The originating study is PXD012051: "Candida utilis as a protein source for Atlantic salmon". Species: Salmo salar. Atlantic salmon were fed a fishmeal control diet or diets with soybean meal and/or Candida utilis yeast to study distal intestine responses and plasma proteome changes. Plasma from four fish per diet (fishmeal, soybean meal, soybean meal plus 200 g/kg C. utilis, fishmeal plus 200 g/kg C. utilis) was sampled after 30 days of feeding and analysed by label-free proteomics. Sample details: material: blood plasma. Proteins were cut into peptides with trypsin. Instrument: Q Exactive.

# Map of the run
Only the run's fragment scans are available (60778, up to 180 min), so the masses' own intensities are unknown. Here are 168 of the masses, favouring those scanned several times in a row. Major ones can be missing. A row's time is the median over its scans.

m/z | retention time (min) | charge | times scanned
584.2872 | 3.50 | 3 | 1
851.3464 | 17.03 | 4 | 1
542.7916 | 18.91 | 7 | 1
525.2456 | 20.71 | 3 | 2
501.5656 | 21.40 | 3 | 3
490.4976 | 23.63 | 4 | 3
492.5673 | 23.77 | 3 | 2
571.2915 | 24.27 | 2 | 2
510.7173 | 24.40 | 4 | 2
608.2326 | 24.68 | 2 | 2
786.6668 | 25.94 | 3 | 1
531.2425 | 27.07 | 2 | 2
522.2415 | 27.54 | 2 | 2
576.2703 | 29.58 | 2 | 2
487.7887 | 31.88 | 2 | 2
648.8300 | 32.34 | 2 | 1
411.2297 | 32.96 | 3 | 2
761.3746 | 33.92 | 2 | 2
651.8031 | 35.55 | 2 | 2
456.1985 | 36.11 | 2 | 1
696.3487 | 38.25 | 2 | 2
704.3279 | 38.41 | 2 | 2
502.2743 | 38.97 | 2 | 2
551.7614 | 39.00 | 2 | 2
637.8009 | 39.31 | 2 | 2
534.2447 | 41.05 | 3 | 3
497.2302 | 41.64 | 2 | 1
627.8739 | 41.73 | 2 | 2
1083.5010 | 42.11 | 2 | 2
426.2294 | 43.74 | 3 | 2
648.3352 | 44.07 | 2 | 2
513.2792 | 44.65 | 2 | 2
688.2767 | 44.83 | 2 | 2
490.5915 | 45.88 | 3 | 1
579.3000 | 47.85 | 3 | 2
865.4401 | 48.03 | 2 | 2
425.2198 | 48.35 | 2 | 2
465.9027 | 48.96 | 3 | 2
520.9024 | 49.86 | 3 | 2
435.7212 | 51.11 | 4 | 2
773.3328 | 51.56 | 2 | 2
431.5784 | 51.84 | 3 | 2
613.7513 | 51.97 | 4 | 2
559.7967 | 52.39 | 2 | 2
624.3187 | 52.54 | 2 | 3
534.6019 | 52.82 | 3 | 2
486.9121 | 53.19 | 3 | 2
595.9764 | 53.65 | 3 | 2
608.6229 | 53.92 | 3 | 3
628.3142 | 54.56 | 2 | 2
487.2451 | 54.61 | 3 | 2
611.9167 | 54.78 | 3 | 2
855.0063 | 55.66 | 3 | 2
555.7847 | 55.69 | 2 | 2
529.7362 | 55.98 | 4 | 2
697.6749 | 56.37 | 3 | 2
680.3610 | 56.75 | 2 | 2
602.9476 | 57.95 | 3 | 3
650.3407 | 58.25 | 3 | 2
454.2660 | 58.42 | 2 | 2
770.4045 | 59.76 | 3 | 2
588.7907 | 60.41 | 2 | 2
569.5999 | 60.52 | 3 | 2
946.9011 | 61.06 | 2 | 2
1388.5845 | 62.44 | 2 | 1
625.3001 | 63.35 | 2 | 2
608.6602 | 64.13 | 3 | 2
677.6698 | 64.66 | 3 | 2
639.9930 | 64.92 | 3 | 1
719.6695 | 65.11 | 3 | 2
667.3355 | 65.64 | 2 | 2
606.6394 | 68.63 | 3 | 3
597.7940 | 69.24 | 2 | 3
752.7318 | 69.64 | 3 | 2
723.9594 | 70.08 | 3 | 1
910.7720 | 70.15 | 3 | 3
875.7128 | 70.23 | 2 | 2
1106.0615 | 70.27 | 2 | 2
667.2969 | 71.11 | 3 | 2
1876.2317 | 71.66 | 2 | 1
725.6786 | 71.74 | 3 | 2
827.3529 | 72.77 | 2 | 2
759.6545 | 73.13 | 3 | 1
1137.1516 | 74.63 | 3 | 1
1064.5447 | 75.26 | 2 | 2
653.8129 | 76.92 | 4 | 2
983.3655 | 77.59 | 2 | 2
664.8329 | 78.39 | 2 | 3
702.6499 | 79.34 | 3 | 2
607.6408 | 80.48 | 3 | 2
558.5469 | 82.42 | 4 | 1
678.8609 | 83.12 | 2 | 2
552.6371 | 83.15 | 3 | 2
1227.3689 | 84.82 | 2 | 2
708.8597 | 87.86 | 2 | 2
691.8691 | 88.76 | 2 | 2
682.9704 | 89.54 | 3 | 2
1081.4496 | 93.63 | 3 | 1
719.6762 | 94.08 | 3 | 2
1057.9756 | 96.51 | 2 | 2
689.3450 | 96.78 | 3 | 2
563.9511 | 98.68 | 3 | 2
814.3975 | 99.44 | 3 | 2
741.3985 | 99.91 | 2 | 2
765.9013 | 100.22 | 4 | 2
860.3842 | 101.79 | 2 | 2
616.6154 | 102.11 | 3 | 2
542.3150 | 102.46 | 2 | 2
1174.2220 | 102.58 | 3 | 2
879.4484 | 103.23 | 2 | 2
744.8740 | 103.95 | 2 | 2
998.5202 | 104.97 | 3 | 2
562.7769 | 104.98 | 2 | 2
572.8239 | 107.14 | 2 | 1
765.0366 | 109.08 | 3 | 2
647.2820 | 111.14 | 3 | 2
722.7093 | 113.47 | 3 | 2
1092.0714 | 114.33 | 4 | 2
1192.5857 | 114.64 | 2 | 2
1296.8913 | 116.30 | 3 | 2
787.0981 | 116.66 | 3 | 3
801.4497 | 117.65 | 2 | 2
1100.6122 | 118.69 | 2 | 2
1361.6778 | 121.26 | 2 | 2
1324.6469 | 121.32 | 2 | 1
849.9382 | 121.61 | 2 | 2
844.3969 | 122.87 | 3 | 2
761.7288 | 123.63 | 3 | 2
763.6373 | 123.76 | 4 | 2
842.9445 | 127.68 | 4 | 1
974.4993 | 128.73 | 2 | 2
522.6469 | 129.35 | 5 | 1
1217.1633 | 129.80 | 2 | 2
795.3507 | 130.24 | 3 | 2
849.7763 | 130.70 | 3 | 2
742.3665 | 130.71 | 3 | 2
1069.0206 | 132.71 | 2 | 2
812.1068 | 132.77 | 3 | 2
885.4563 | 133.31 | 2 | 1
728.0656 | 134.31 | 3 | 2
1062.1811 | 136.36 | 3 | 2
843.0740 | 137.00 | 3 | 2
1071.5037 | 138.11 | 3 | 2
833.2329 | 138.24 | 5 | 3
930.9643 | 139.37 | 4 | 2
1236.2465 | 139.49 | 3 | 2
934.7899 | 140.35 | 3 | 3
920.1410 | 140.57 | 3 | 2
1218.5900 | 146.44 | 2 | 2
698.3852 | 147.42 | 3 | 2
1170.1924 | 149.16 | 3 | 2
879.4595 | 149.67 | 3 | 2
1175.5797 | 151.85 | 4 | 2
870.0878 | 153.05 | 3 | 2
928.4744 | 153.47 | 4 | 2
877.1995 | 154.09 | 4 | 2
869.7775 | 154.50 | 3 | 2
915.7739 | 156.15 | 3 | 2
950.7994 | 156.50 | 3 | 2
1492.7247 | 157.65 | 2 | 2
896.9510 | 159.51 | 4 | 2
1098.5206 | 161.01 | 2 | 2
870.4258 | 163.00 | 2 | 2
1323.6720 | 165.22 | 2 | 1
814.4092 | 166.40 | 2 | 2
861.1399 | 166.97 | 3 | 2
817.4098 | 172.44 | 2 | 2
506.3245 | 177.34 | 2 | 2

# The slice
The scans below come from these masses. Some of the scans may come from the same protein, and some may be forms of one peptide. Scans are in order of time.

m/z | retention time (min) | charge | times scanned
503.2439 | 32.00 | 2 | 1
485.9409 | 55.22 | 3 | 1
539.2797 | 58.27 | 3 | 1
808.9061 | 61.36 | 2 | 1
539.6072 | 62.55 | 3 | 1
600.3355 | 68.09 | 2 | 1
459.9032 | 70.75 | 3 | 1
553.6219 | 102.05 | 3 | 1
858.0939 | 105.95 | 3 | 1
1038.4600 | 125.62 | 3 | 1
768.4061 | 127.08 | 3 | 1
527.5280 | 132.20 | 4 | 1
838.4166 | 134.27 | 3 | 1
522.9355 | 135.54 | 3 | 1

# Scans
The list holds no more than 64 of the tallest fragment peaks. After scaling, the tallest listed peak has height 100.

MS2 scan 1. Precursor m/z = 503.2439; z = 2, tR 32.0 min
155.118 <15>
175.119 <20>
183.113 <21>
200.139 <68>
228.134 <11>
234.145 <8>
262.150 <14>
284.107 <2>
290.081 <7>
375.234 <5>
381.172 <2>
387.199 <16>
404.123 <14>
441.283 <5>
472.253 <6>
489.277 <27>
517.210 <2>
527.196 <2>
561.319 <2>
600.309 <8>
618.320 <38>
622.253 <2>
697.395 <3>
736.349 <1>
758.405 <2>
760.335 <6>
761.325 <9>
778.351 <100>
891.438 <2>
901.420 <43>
Top hit: NLC[Carbamidomethyl]ENISR
Estimated confidence: confident, 99%
Peak identities: 175.12 y1; 262.15 y2; 375.23 y3; 489.28 y4; 618.32 y5; 778.35 y6; 891.44 y7; 228.13 b2; 517.21 b4; 472.25 y4-NH3; 600.31 y5-H2O; 760.34 y6-H2O; 761.33 y6-NH3; 200.14 a2; 290.08 int C[Carbamidomethyl]E; 404.12 int C[Carbamidomethyl]EN

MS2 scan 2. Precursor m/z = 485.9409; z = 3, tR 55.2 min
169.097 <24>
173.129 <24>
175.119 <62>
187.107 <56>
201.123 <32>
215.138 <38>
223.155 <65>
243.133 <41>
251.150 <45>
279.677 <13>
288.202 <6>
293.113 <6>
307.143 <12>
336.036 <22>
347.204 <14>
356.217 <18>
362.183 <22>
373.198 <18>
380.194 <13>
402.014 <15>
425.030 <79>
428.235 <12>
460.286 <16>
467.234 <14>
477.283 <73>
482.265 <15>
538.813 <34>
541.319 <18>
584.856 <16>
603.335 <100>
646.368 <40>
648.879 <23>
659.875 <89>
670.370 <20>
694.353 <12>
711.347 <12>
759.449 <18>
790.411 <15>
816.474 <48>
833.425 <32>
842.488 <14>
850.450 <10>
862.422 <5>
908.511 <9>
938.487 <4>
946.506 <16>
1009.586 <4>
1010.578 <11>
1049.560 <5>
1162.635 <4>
Top hit: HLEIIYEINRR
Estimated confidence: confident, 99%
Peak identities: 175.12 y1; 279.68 y4++; 850.45 y6; 538.81 y8++; 603.34 y9++; 659.88 y10++; 251.15 b2; 380.19 b3; 428.24 y3-NH3; 541.32 y4-NH3; 833.43 y6-NH3; 946.51 y7-NH3; 362.18 b3-H2O; 223.16 a2; 215.14 int LE-CO; 243.13 int LE; 293.11 int YE; 356.22 int LEI

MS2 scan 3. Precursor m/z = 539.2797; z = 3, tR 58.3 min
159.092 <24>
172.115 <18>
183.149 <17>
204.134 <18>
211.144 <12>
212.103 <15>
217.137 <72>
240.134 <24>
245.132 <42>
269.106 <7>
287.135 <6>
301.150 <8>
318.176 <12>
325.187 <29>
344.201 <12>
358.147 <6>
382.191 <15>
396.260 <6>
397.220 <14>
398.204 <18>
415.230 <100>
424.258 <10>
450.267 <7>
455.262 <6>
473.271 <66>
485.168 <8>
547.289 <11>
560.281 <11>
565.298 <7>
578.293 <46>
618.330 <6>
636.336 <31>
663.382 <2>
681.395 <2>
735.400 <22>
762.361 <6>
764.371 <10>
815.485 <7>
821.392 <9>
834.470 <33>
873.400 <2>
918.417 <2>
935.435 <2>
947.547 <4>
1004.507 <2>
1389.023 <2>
Top hit: EKPLNVNGWYPNGK
Estimated confidence: confident, 99%
Peak identities: 204.13 y2; 318.18 y3; 415.23 y4; 578.29 y5; 764.37 y6; 821.39 y7; 935.44 y8; 681.40 b6; 301.15 y3-NH3; 397.22 y4-H2O; 398.20 y4-NH3; 918.42 y8-NH3; 240.13 b2-H2O; 450.27 b4-H2O; 565.30 b5-NH3; 663.38 b6-H2O; 325.19 int PLN; 358.15 int NGW; 424.26 int PLNV; 159.09 Imm-W

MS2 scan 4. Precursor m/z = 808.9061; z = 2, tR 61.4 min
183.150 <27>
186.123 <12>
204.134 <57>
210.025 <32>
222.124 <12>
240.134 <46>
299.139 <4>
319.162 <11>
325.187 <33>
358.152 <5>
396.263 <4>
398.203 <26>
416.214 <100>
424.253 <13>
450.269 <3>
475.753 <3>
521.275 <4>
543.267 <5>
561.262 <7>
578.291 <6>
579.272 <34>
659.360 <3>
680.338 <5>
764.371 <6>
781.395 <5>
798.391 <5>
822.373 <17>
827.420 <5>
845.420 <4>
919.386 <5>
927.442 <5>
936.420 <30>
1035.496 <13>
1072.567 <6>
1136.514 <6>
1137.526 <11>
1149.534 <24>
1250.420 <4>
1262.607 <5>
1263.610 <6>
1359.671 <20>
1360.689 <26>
Compared with scan 3, the neutral mass is about 0.98 Da heavier. The peaks in common include that scan's y2. Shifted by that mass: that scan's y3 to 319.16, y4 to 416.21, y5 to 579.27, y7 to 822.37, y8 to 936.42.
Top hit: EKPLNVNGWYPN[Deamidated]GK
Estimated confidence: confident, 99%
Peak identities: 204.13 y2; 319.16 y3; 416.21 y4; 579.27 y5; 822.37 y7; 936.42 y8; 1035.50 y9; 1149.53 y10; 1262.61 y11; 1359.67 y12; 680.34 y12++; 186.12 y2-H2O; 398.20 y4-H2O; 919.39 y8-NH3; 240.13 b2-H2O; 450.27 b4-H2O; 325.19 int PLN; 358.15 int NGW; 424.25 int PLNV; 1263.61 y11 M+1

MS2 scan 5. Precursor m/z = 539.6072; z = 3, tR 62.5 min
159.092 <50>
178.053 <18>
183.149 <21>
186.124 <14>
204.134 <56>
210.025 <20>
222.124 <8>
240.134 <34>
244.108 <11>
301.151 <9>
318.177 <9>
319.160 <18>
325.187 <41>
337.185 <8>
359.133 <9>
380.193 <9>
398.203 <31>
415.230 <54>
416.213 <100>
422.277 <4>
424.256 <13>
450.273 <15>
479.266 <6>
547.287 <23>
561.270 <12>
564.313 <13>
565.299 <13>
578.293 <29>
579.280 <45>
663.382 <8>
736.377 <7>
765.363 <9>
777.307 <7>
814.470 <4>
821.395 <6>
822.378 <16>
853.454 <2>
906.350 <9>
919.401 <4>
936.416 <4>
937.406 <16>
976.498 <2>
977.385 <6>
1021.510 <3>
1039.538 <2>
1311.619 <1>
The same neutral mass as scan 4, in a different charge state. Shared peaks include that scan's y2, y3, y4, y5, y7 and y8.
Top hit: EKPLNVNGWYPN[Deamidated]GK
Estimated confidence: fairly confident, 90%
Alternatives: EKPLNVN[Deamidated]GWYPNGK, doubtful, 5%
The doubt is over which residue is modified.
Peak identities (best match): 204.13 y2; 319.16 y3; 416.21 y4; 579.28 y5; 765.36 y6; 822.38 y7; 936.42 y8; 186.12 y2-H2O; 301.15 y3-H2O; 398.20 y4-H2O; 919.40 y8-NH3; 240.13 b2-H2O; 337.19 b3-H2O; 450.27 b4-H2O; 564.31 b5-H2O; 565.30 b5-NH3; 663.38 b6-H2O; 1021.51 b9-NH3; 244.11 int GW; 325.19 int PLN; 424.26 int PLNV; 159.09 Imm-W

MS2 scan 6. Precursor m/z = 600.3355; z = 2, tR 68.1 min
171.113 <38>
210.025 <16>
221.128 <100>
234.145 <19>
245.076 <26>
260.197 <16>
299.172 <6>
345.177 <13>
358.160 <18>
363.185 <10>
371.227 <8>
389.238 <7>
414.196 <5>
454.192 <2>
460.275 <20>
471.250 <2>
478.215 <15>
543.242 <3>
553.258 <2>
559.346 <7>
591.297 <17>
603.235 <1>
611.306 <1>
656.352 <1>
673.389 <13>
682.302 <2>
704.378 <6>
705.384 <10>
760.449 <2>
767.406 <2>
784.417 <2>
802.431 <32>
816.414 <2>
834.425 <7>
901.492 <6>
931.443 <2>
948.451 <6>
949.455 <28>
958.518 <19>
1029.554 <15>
Top hit: GLAGVENVAELK
Estimated confidence: confident, 99%
Peak identities: 260.20 y2; 389.24 y3; 460.28 y4; 559.35 y5; 673.39 y6; 802.43 y7; 901.49 y8; 958.52 y9; 1029.55 y10; 171.11 b2; 299.17 b4; 371.23 y3-H2O; 784.42 y7-H2O; 471.25 y9-NH3++; 414.20 int ENVA
Probable co-eluting peptide: TFDEIIDESK, 2+, precursor 598.79. Ions: 234.15 y2; 363.19 y3; 478.22 y4; 591.30 y5; 704.38 y6; 948.45 y8

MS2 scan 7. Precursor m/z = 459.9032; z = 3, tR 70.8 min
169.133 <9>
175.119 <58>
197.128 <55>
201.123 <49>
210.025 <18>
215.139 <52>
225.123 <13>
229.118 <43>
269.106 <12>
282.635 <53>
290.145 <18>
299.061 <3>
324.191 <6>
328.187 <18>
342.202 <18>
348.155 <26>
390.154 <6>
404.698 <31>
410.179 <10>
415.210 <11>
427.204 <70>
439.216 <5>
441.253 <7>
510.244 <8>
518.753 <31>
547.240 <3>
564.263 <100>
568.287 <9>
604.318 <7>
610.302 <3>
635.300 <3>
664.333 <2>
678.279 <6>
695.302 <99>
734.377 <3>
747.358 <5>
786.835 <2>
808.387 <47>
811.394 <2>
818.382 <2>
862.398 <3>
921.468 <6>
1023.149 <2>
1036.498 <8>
Top hit: ELVDLLMHHDR
Estimated confidence: confident, 99%
Peak identities: 175.12 y1; 290.15 y2; 427.20 y3; 564.26 y4; 282.64 y4++; 695.30 y5; 348.16 y5++; 808.39 y6; 404.70 y6++; 921.47 y7; 1036.50 y8; 518.75 y8++; 568.29 y9++; 342.20 b3; 410.18 y3-NH3; 547.24 y4-NH3; 678.28 y5-NH3; 510.24 y8-NH3++; 225.12 b2-H2O; 324.19 b3-H2O; 439.22 b4-H2O; 215.14 a2; 201.12 int DL-CO; 229.12 int DL; 269.11 int MH; 328.19 int LVD; 390.15 int HHD

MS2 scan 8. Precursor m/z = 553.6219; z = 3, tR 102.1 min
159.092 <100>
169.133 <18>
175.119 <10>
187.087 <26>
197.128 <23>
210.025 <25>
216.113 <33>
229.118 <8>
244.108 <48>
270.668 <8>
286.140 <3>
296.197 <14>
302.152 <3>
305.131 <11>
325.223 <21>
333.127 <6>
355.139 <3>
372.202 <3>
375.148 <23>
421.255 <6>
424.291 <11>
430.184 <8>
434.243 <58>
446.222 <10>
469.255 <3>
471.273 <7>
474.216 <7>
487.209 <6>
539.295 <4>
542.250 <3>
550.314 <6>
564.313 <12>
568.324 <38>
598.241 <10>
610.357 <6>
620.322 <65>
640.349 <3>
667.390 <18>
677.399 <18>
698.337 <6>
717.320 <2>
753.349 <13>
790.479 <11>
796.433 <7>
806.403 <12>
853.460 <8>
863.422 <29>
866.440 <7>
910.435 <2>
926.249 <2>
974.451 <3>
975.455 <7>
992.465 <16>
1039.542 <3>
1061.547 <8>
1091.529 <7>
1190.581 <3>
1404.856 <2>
Top hit: GWKPVVEGWWGMVK
Estimated confidence: confident, 99%
Peak identities: 434.24 y4; 620.32 y5; 806.40 y6; 863.42 y7; 992.47 y8; 1091.53 y9; 244.11 b2; 372.20 b3; 469.26 b4; 568.32 b5; 667.39 b6; 796.43 b7; 853.46 b8; 1039.54 b9; 302.15 y5-NH3++; 974.45 y8-H2O; 550.31 b5-H2O; 698.34 b12-H2O++; 216.11 a2; 169.13 int PV-CO; 197.13 int PV; 229.12 int VE; 286.14 int VEG; 296.20 int PVV; 325.22 int KPV; 375.15 int WGM; 424.29 int KPVV; 430.18 int GWW; 474.22 int WGMV; 487.21 int GWWG; 159.09 Imm-W
Probable co-eluting peptide: HISQGTEILIEFIR, 3+, precursor 552.64. Ions: 175.12 y1; 564.31 y4; 677.40 y5; 753.35 b7; 790.48 y6; 866.44 b8

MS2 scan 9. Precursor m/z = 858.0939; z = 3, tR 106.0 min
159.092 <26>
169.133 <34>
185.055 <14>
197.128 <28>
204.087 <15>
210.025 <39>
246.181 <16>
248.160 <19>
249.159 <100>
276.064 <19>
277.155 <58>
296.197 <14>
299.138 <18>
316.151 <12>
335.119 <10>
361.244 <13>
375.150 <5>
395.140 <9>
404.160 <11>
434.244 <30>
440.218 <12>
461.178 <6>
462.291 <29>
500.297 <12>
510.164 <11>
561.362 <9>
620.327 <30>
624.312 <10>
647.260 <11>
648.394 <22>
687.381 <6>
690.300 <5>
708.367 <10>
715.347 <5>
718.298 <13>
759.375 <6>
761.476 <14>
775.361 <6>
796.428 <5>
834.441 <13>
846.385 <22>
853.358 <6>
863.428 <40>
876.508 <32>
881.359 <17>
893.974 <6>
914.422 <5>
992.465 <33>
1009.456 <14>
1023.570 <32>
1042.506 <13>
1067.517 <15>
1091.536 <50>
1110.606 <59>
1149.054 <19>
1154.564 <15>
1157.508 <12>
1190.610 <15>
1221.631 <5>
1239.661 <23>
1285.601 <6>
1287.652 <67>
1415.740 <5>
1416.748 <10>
Relative to scan 8, this peptide measures about 913.42 Da heavier. Recurring here: scan 8's y4, y5, y7, y8 and y9. Moved by the same mass: scan 8's b2 to 1157.51 (b9 here), b3 to 1285.60 (b10 here).
Top hit: LYYAC[Carbamidomethyl]DKGWKPVVEGWWGMVK
Estimated confidence: fairly confident, 90%
Peak identities: 246.18 y2; 434.24 y4; 620.33 y5; 863.43 y7; 992.47 y8; 1091.54 y9; 1190.61 y10; 1287.65 y11; 1415.74 y12; 708.37 y12++; 893.97 y15++; 277.16 b2; 440.22 b3; 1157.51 b9; 1285.60 b10; 846.39 y7-NH3; 249.16 a2; 169.13 int PV-CO; 197.13 int PV; 276.06 int C[Carbamidomethyl]D; 296.20 int PVV; 375.15 int WGM; 395.14 int YAC[Carbamidomethyl]; 404.16 int C[Carbamidomethyl]DK; 461.18 int C[Carbamidomethyl]DKG; 500.30 int KGWK; 510.16 int YAC[Carbamidomethyl]D; 159.09 Imm-W
Probable co-eluting peptide: DSDC[Carbamidomethyl]ESFDLSVTLTK, 2+, precursor 858.89. Ions: 248.16 y2; 361.24 y3; 462.29 y4; 561.36 y5; 648.39 y6; 761.48 y7; 876.51 y8; 1023.57 y9; 1110.61 y10

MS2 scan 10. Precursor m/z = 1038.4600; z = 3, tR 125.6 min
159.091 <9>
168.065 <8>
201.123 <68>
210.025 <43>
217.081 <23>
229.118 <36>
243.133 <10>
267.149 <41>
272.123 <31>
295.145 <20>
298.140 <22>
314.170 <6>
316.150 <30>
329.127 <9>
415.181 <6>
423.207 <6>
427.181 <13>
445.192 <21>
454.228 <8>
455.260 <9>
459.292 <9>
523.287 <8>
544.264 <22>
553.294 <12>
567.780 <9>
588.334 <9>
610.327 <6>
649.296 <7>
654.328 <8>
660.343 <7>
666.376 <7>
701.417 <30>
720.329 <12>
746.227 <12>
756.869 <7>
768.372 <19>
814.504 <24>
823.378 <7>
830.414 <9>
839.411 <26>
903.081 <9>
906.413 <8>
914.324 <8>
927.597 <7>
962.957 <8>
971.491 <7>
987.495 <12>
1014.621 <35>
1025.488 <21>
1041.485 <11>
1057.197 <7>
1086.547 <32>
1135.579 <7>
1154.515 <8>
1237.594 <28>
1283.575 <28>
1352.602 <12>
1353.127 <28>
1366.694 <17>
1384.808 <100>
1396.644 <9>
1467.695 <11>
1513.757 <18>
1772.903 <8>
Top hit: FFEQC[Carbamidomethyl]DADNDKYIALEEWANC[Carbamidomethyl]FSIK
Estimated confidence: fairly confident, 90%
Peak identities: 654.33 y5; 768.37 y6; 839.41 y7; 1025.49 y8; 1283.58 y10; 1467.70 y12; 295.15 b2; 267.15 a2; 159.09 Imm-W

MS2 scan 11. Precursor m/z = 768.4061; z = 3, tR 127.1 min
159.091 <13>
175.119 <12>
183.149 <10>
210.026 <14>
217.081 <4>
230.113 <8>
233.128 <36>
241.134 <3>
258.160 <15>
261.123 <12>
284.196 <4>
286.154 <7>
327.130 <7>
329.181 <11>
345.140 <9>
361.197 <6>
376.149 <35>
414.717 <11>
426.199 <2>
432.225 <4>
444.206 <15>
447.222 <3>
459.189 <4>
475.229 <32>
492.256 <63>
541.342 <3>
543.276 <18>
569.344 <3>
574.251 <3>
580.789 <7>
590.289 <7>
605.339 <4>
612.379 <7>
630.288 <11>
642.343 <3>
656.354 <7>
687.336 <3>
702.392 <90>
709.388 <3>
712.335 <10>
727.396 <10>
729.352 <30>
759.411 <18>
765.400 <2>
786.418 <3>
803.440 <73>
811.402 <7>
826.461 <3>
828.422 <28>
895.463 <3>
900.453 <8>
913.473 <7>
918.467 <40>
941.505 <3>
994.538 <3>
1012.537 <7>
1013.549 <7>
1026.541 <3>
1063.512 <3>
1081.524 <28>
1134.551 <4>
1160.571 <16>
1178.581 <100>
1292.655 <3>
Top hit: WVDTQVVLALPYDTPIPGYR
Estimated confidence: confident, 99%
Peak identities: 175.12 y1; 492.26 y4; 605.34 y5; 702.39 y6; 803.44 y7; 918.47 y8; 1081.52 y9; 1178.58 y10; 286.15 b2; 630.29 b5; 729.35 b6; 828.42 b7; 941.51 b8; 1012.54 b9; 475.23 y4-NH3; 786.42 y7-NH3; 900.45 y8-H2O; 1063.51 y9-H2O; 1160.57 y10-H2O; 580.79 y10-H2O++; 712.34 b6-NH3; 811.40 b7-NH3; 994.54 b9-H2O; 258.16 a2; 217.08 int DT; 230.11 int TQ; 233.13 int PY-CO; 261.12 int PY; 284.20 int VLA; 327.13 int DTQ-H2O; 329.18 int TQV; 345.14 int DTQ; 376.15 int PYD; 444.21 int VDTQ; 574.25 int PYDTP; 687.34 int PYDTPI; 159.09 Imm-W; 1013.55 b9 M+1

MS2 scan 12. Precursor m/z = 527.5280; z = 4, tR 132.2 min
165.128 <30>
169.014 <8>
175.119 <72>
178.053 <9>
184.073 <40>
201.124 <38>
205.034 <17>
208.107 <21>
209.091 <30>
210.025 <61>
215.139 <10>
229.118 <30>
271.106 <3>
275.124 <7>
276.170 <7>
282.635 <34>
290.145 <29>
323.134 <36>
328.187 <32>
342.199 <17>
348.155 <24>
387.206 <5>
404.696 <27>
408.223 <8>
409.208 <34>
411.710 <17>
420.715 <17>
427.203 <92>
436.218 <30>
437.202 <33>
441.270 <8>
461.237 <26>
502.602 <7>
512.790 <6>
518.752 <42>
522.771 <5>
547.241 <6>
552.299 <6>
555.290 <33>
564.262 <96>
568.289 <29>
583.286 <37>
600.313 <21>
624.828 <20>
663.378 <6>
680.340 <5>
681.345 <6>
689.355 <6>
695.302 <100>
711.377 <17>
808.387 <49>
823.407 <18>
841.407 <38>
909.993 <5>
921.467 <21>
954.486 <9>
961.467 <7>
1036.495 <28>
Top hit: QPDLFKELVDLLMHHDR picked at isotope +1
Estimated confidence: confident, 99%
Peak identities: 175.12 y1; 290.15 y2; 427.20 y3; 564.26 y4; 282.64 y4++; 695.30 y5; 348.16 y5++; 808.39 y6; 404.70 y6++; 921.47 y7; 461.24 y7++; 1036.50 y8; 518.75 y8++; 568.29 y9++; 624.83 y10++; 689.36 y11++; 502.60 y12+++; 547.24 y4-NH3; 680.34 y11-H2O++; 208.11 b2-H2O; 209.09 b2-NH3; 323.13 b3-H2O; 436.22 b4-H2O; 437.20 b4-NH3; 583.29 b5-H2O; 711.38 b6-H2O; 841.41 b7-NH3; 420.72 b7-H2O++; 954.49 b8-NH3; 522.77 p-H2O++++; 201.12 int DL-CO; 229.12 int DL; 275.12 int HH; 276.17 int FK; 328.19 int LVD; 342.20 int ELV; 441.27 int LVDL

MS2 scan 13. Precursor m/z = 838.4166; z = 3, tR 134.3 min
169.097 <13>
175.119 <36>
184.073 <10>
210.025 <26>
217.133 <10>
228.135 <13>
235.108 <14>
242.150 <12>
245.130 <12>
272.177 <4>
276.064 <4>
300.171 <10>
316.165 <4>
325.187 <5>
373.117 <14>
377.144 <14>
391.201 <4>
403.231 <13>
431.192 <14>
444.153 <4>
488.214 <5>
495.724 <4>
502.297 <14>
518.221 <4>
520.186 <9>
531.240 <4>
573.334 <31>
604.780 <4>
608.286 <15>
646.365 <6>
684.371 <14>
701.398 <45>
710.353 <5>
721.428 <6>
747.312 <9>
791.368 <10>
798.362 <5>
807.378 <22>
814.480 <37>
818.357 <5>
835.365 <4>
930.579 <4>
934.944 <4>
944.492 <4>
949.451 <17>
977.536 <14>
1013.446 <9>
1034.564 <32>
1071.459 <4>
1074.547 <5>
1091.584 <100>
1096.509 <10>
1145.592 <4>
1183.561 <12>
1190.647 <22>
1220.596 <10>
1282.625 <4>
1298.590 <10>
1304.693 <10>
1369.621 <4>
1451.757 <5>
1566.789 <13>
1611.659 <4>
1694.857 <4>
Top hit: APC[Carbamidomethyl]DFNLKDFNVGGYIQAVLDR picked at isotope +1
Estimated confidence: confident, 99%
Peak identities: 175.12 y1; 403.23 y3; 502.30 y4; 573.33 y5; 701.40 y6; 814.48 y7; 977.54 y8; 1034.56 y9; 1091.58 y10; 1190.65 y11; 1304.69 y12; 1451.76 y13; 1566.79 y14; 169.10 b2; 444.15 b4; 818.36 b7; 531.24 b9++; 604.78 b10++; 684.37 y6-NH3; 1074.55 y10-NH3; 228.14 int NL; 242.15 int IQ; 276.06 int C[Carbamidomethyl]D; 373.12 int PC[Carbamidomethyl]D; 377.14 int DFN; 391.20 int KDF; 520.19 int PC[Carbamidomethyl]DF; 747.31 int PC[Carbamidomethyl]DFNL

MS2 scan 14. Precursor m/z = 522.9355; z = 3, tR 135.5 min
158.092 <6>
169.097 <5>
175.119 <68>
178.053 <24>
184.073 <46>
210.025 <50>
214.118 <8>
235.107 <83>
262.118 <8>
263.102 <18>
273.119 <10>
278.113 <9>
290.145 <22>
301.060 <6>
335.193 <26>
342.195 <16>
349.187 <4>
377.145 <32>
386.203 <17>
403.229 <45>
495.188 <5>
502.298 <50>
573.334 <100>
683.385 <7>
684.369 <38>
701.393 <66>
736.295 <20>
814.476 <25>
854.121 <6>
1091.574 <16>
Top hit: DFNVGGYIQAVLDR
Estimated confidence: confident, 99%
Peak identities: 175.12 y1; 290.15 y2; 403.23 y3; 502.30 y4; 573.33 y5; 701.39 y6; 814.48 y7; 1091.57 y10; 263.10 b2; 377.15 b3; 158.09 y1-NH3; 273.12 y2-NH3; 386.20 y3-NH3; 683.39 y6-H2O; 684.37 y6-NH3; 342.20 y6-H2O++; 736.30 b7-NH3; 235.11 a2; 214.12 int NV; 262.12 int FN; 278.11 int GGY

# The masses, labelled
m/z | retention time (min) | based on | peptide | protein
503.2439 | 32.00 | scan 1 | NLC[Carbamidomethyl]ENISR | pygma
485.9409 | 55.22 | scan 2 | HLEIIYEINRR | pygma
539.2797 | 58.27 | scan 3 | EKPLNVNGWYPNGK | Complement factor H-like (A0ABM3EHC4)
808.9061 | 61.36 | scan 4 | EKPLNVNGWYPN[Deamidated]GK | Complement factor H-like (A0ABM3EHC4)
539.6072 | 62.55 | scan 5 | EKPLNVNGWYPN[Deamidated]GK (site uncertain) | Complement factor H-like (A0ABM3EHC4)
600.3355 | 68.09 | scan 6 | GLAGVENVAELK | pygma
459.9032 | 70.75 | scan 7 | ELVDLLMHHDR | pygma
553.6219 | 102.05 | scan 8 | GWKPVVEGWWGMVK | Complement factor H-like (A0ABM3EHC4)
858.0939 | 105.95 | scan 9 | LYYAC[Carbamidomethyl]DKGWKPVVEGWWGMVK | Complement factor H-like (A0ABM3EHC4)
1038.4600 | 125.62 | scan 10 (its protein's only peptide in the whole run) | FFEQC[Carbamidomethyl]DADNDKYIALEEWANC[Carbamidomethyl]FSIK | sparc (rests on one peptide)
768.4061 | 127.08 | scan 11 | WVDTQVVLALPYDTPIPGYR | pygma
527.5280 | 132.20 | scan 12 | QPDLFKELVDLLMHHDR picked at isotope +1 | pygma
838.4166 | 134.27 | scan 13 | APC[Carbamidomethyl]DFNLKDFNVGGYIQAVLDR picked at isotope +1 | pygma
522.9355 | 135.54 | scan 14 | DFNVGGYIQAVLDR | pygma

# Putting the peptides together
- Scans 1, 2, 6, 7, 11, 12, 13 and 14: 8 peptides of Alpha-1,4 glucan phosphorylase (pygma, B5DG55). These scans cover residues 18-29, 216-235, 249-278, 400-410 and 756-772 of its 844 residues.
- Scans 3, 4, 5, 8 and 9: 3 peptides of Complement factor H-like (LOC106598656, A0ABM3EHC4). These scans cover residues 59-79 and 107-120 of its 1299 residues.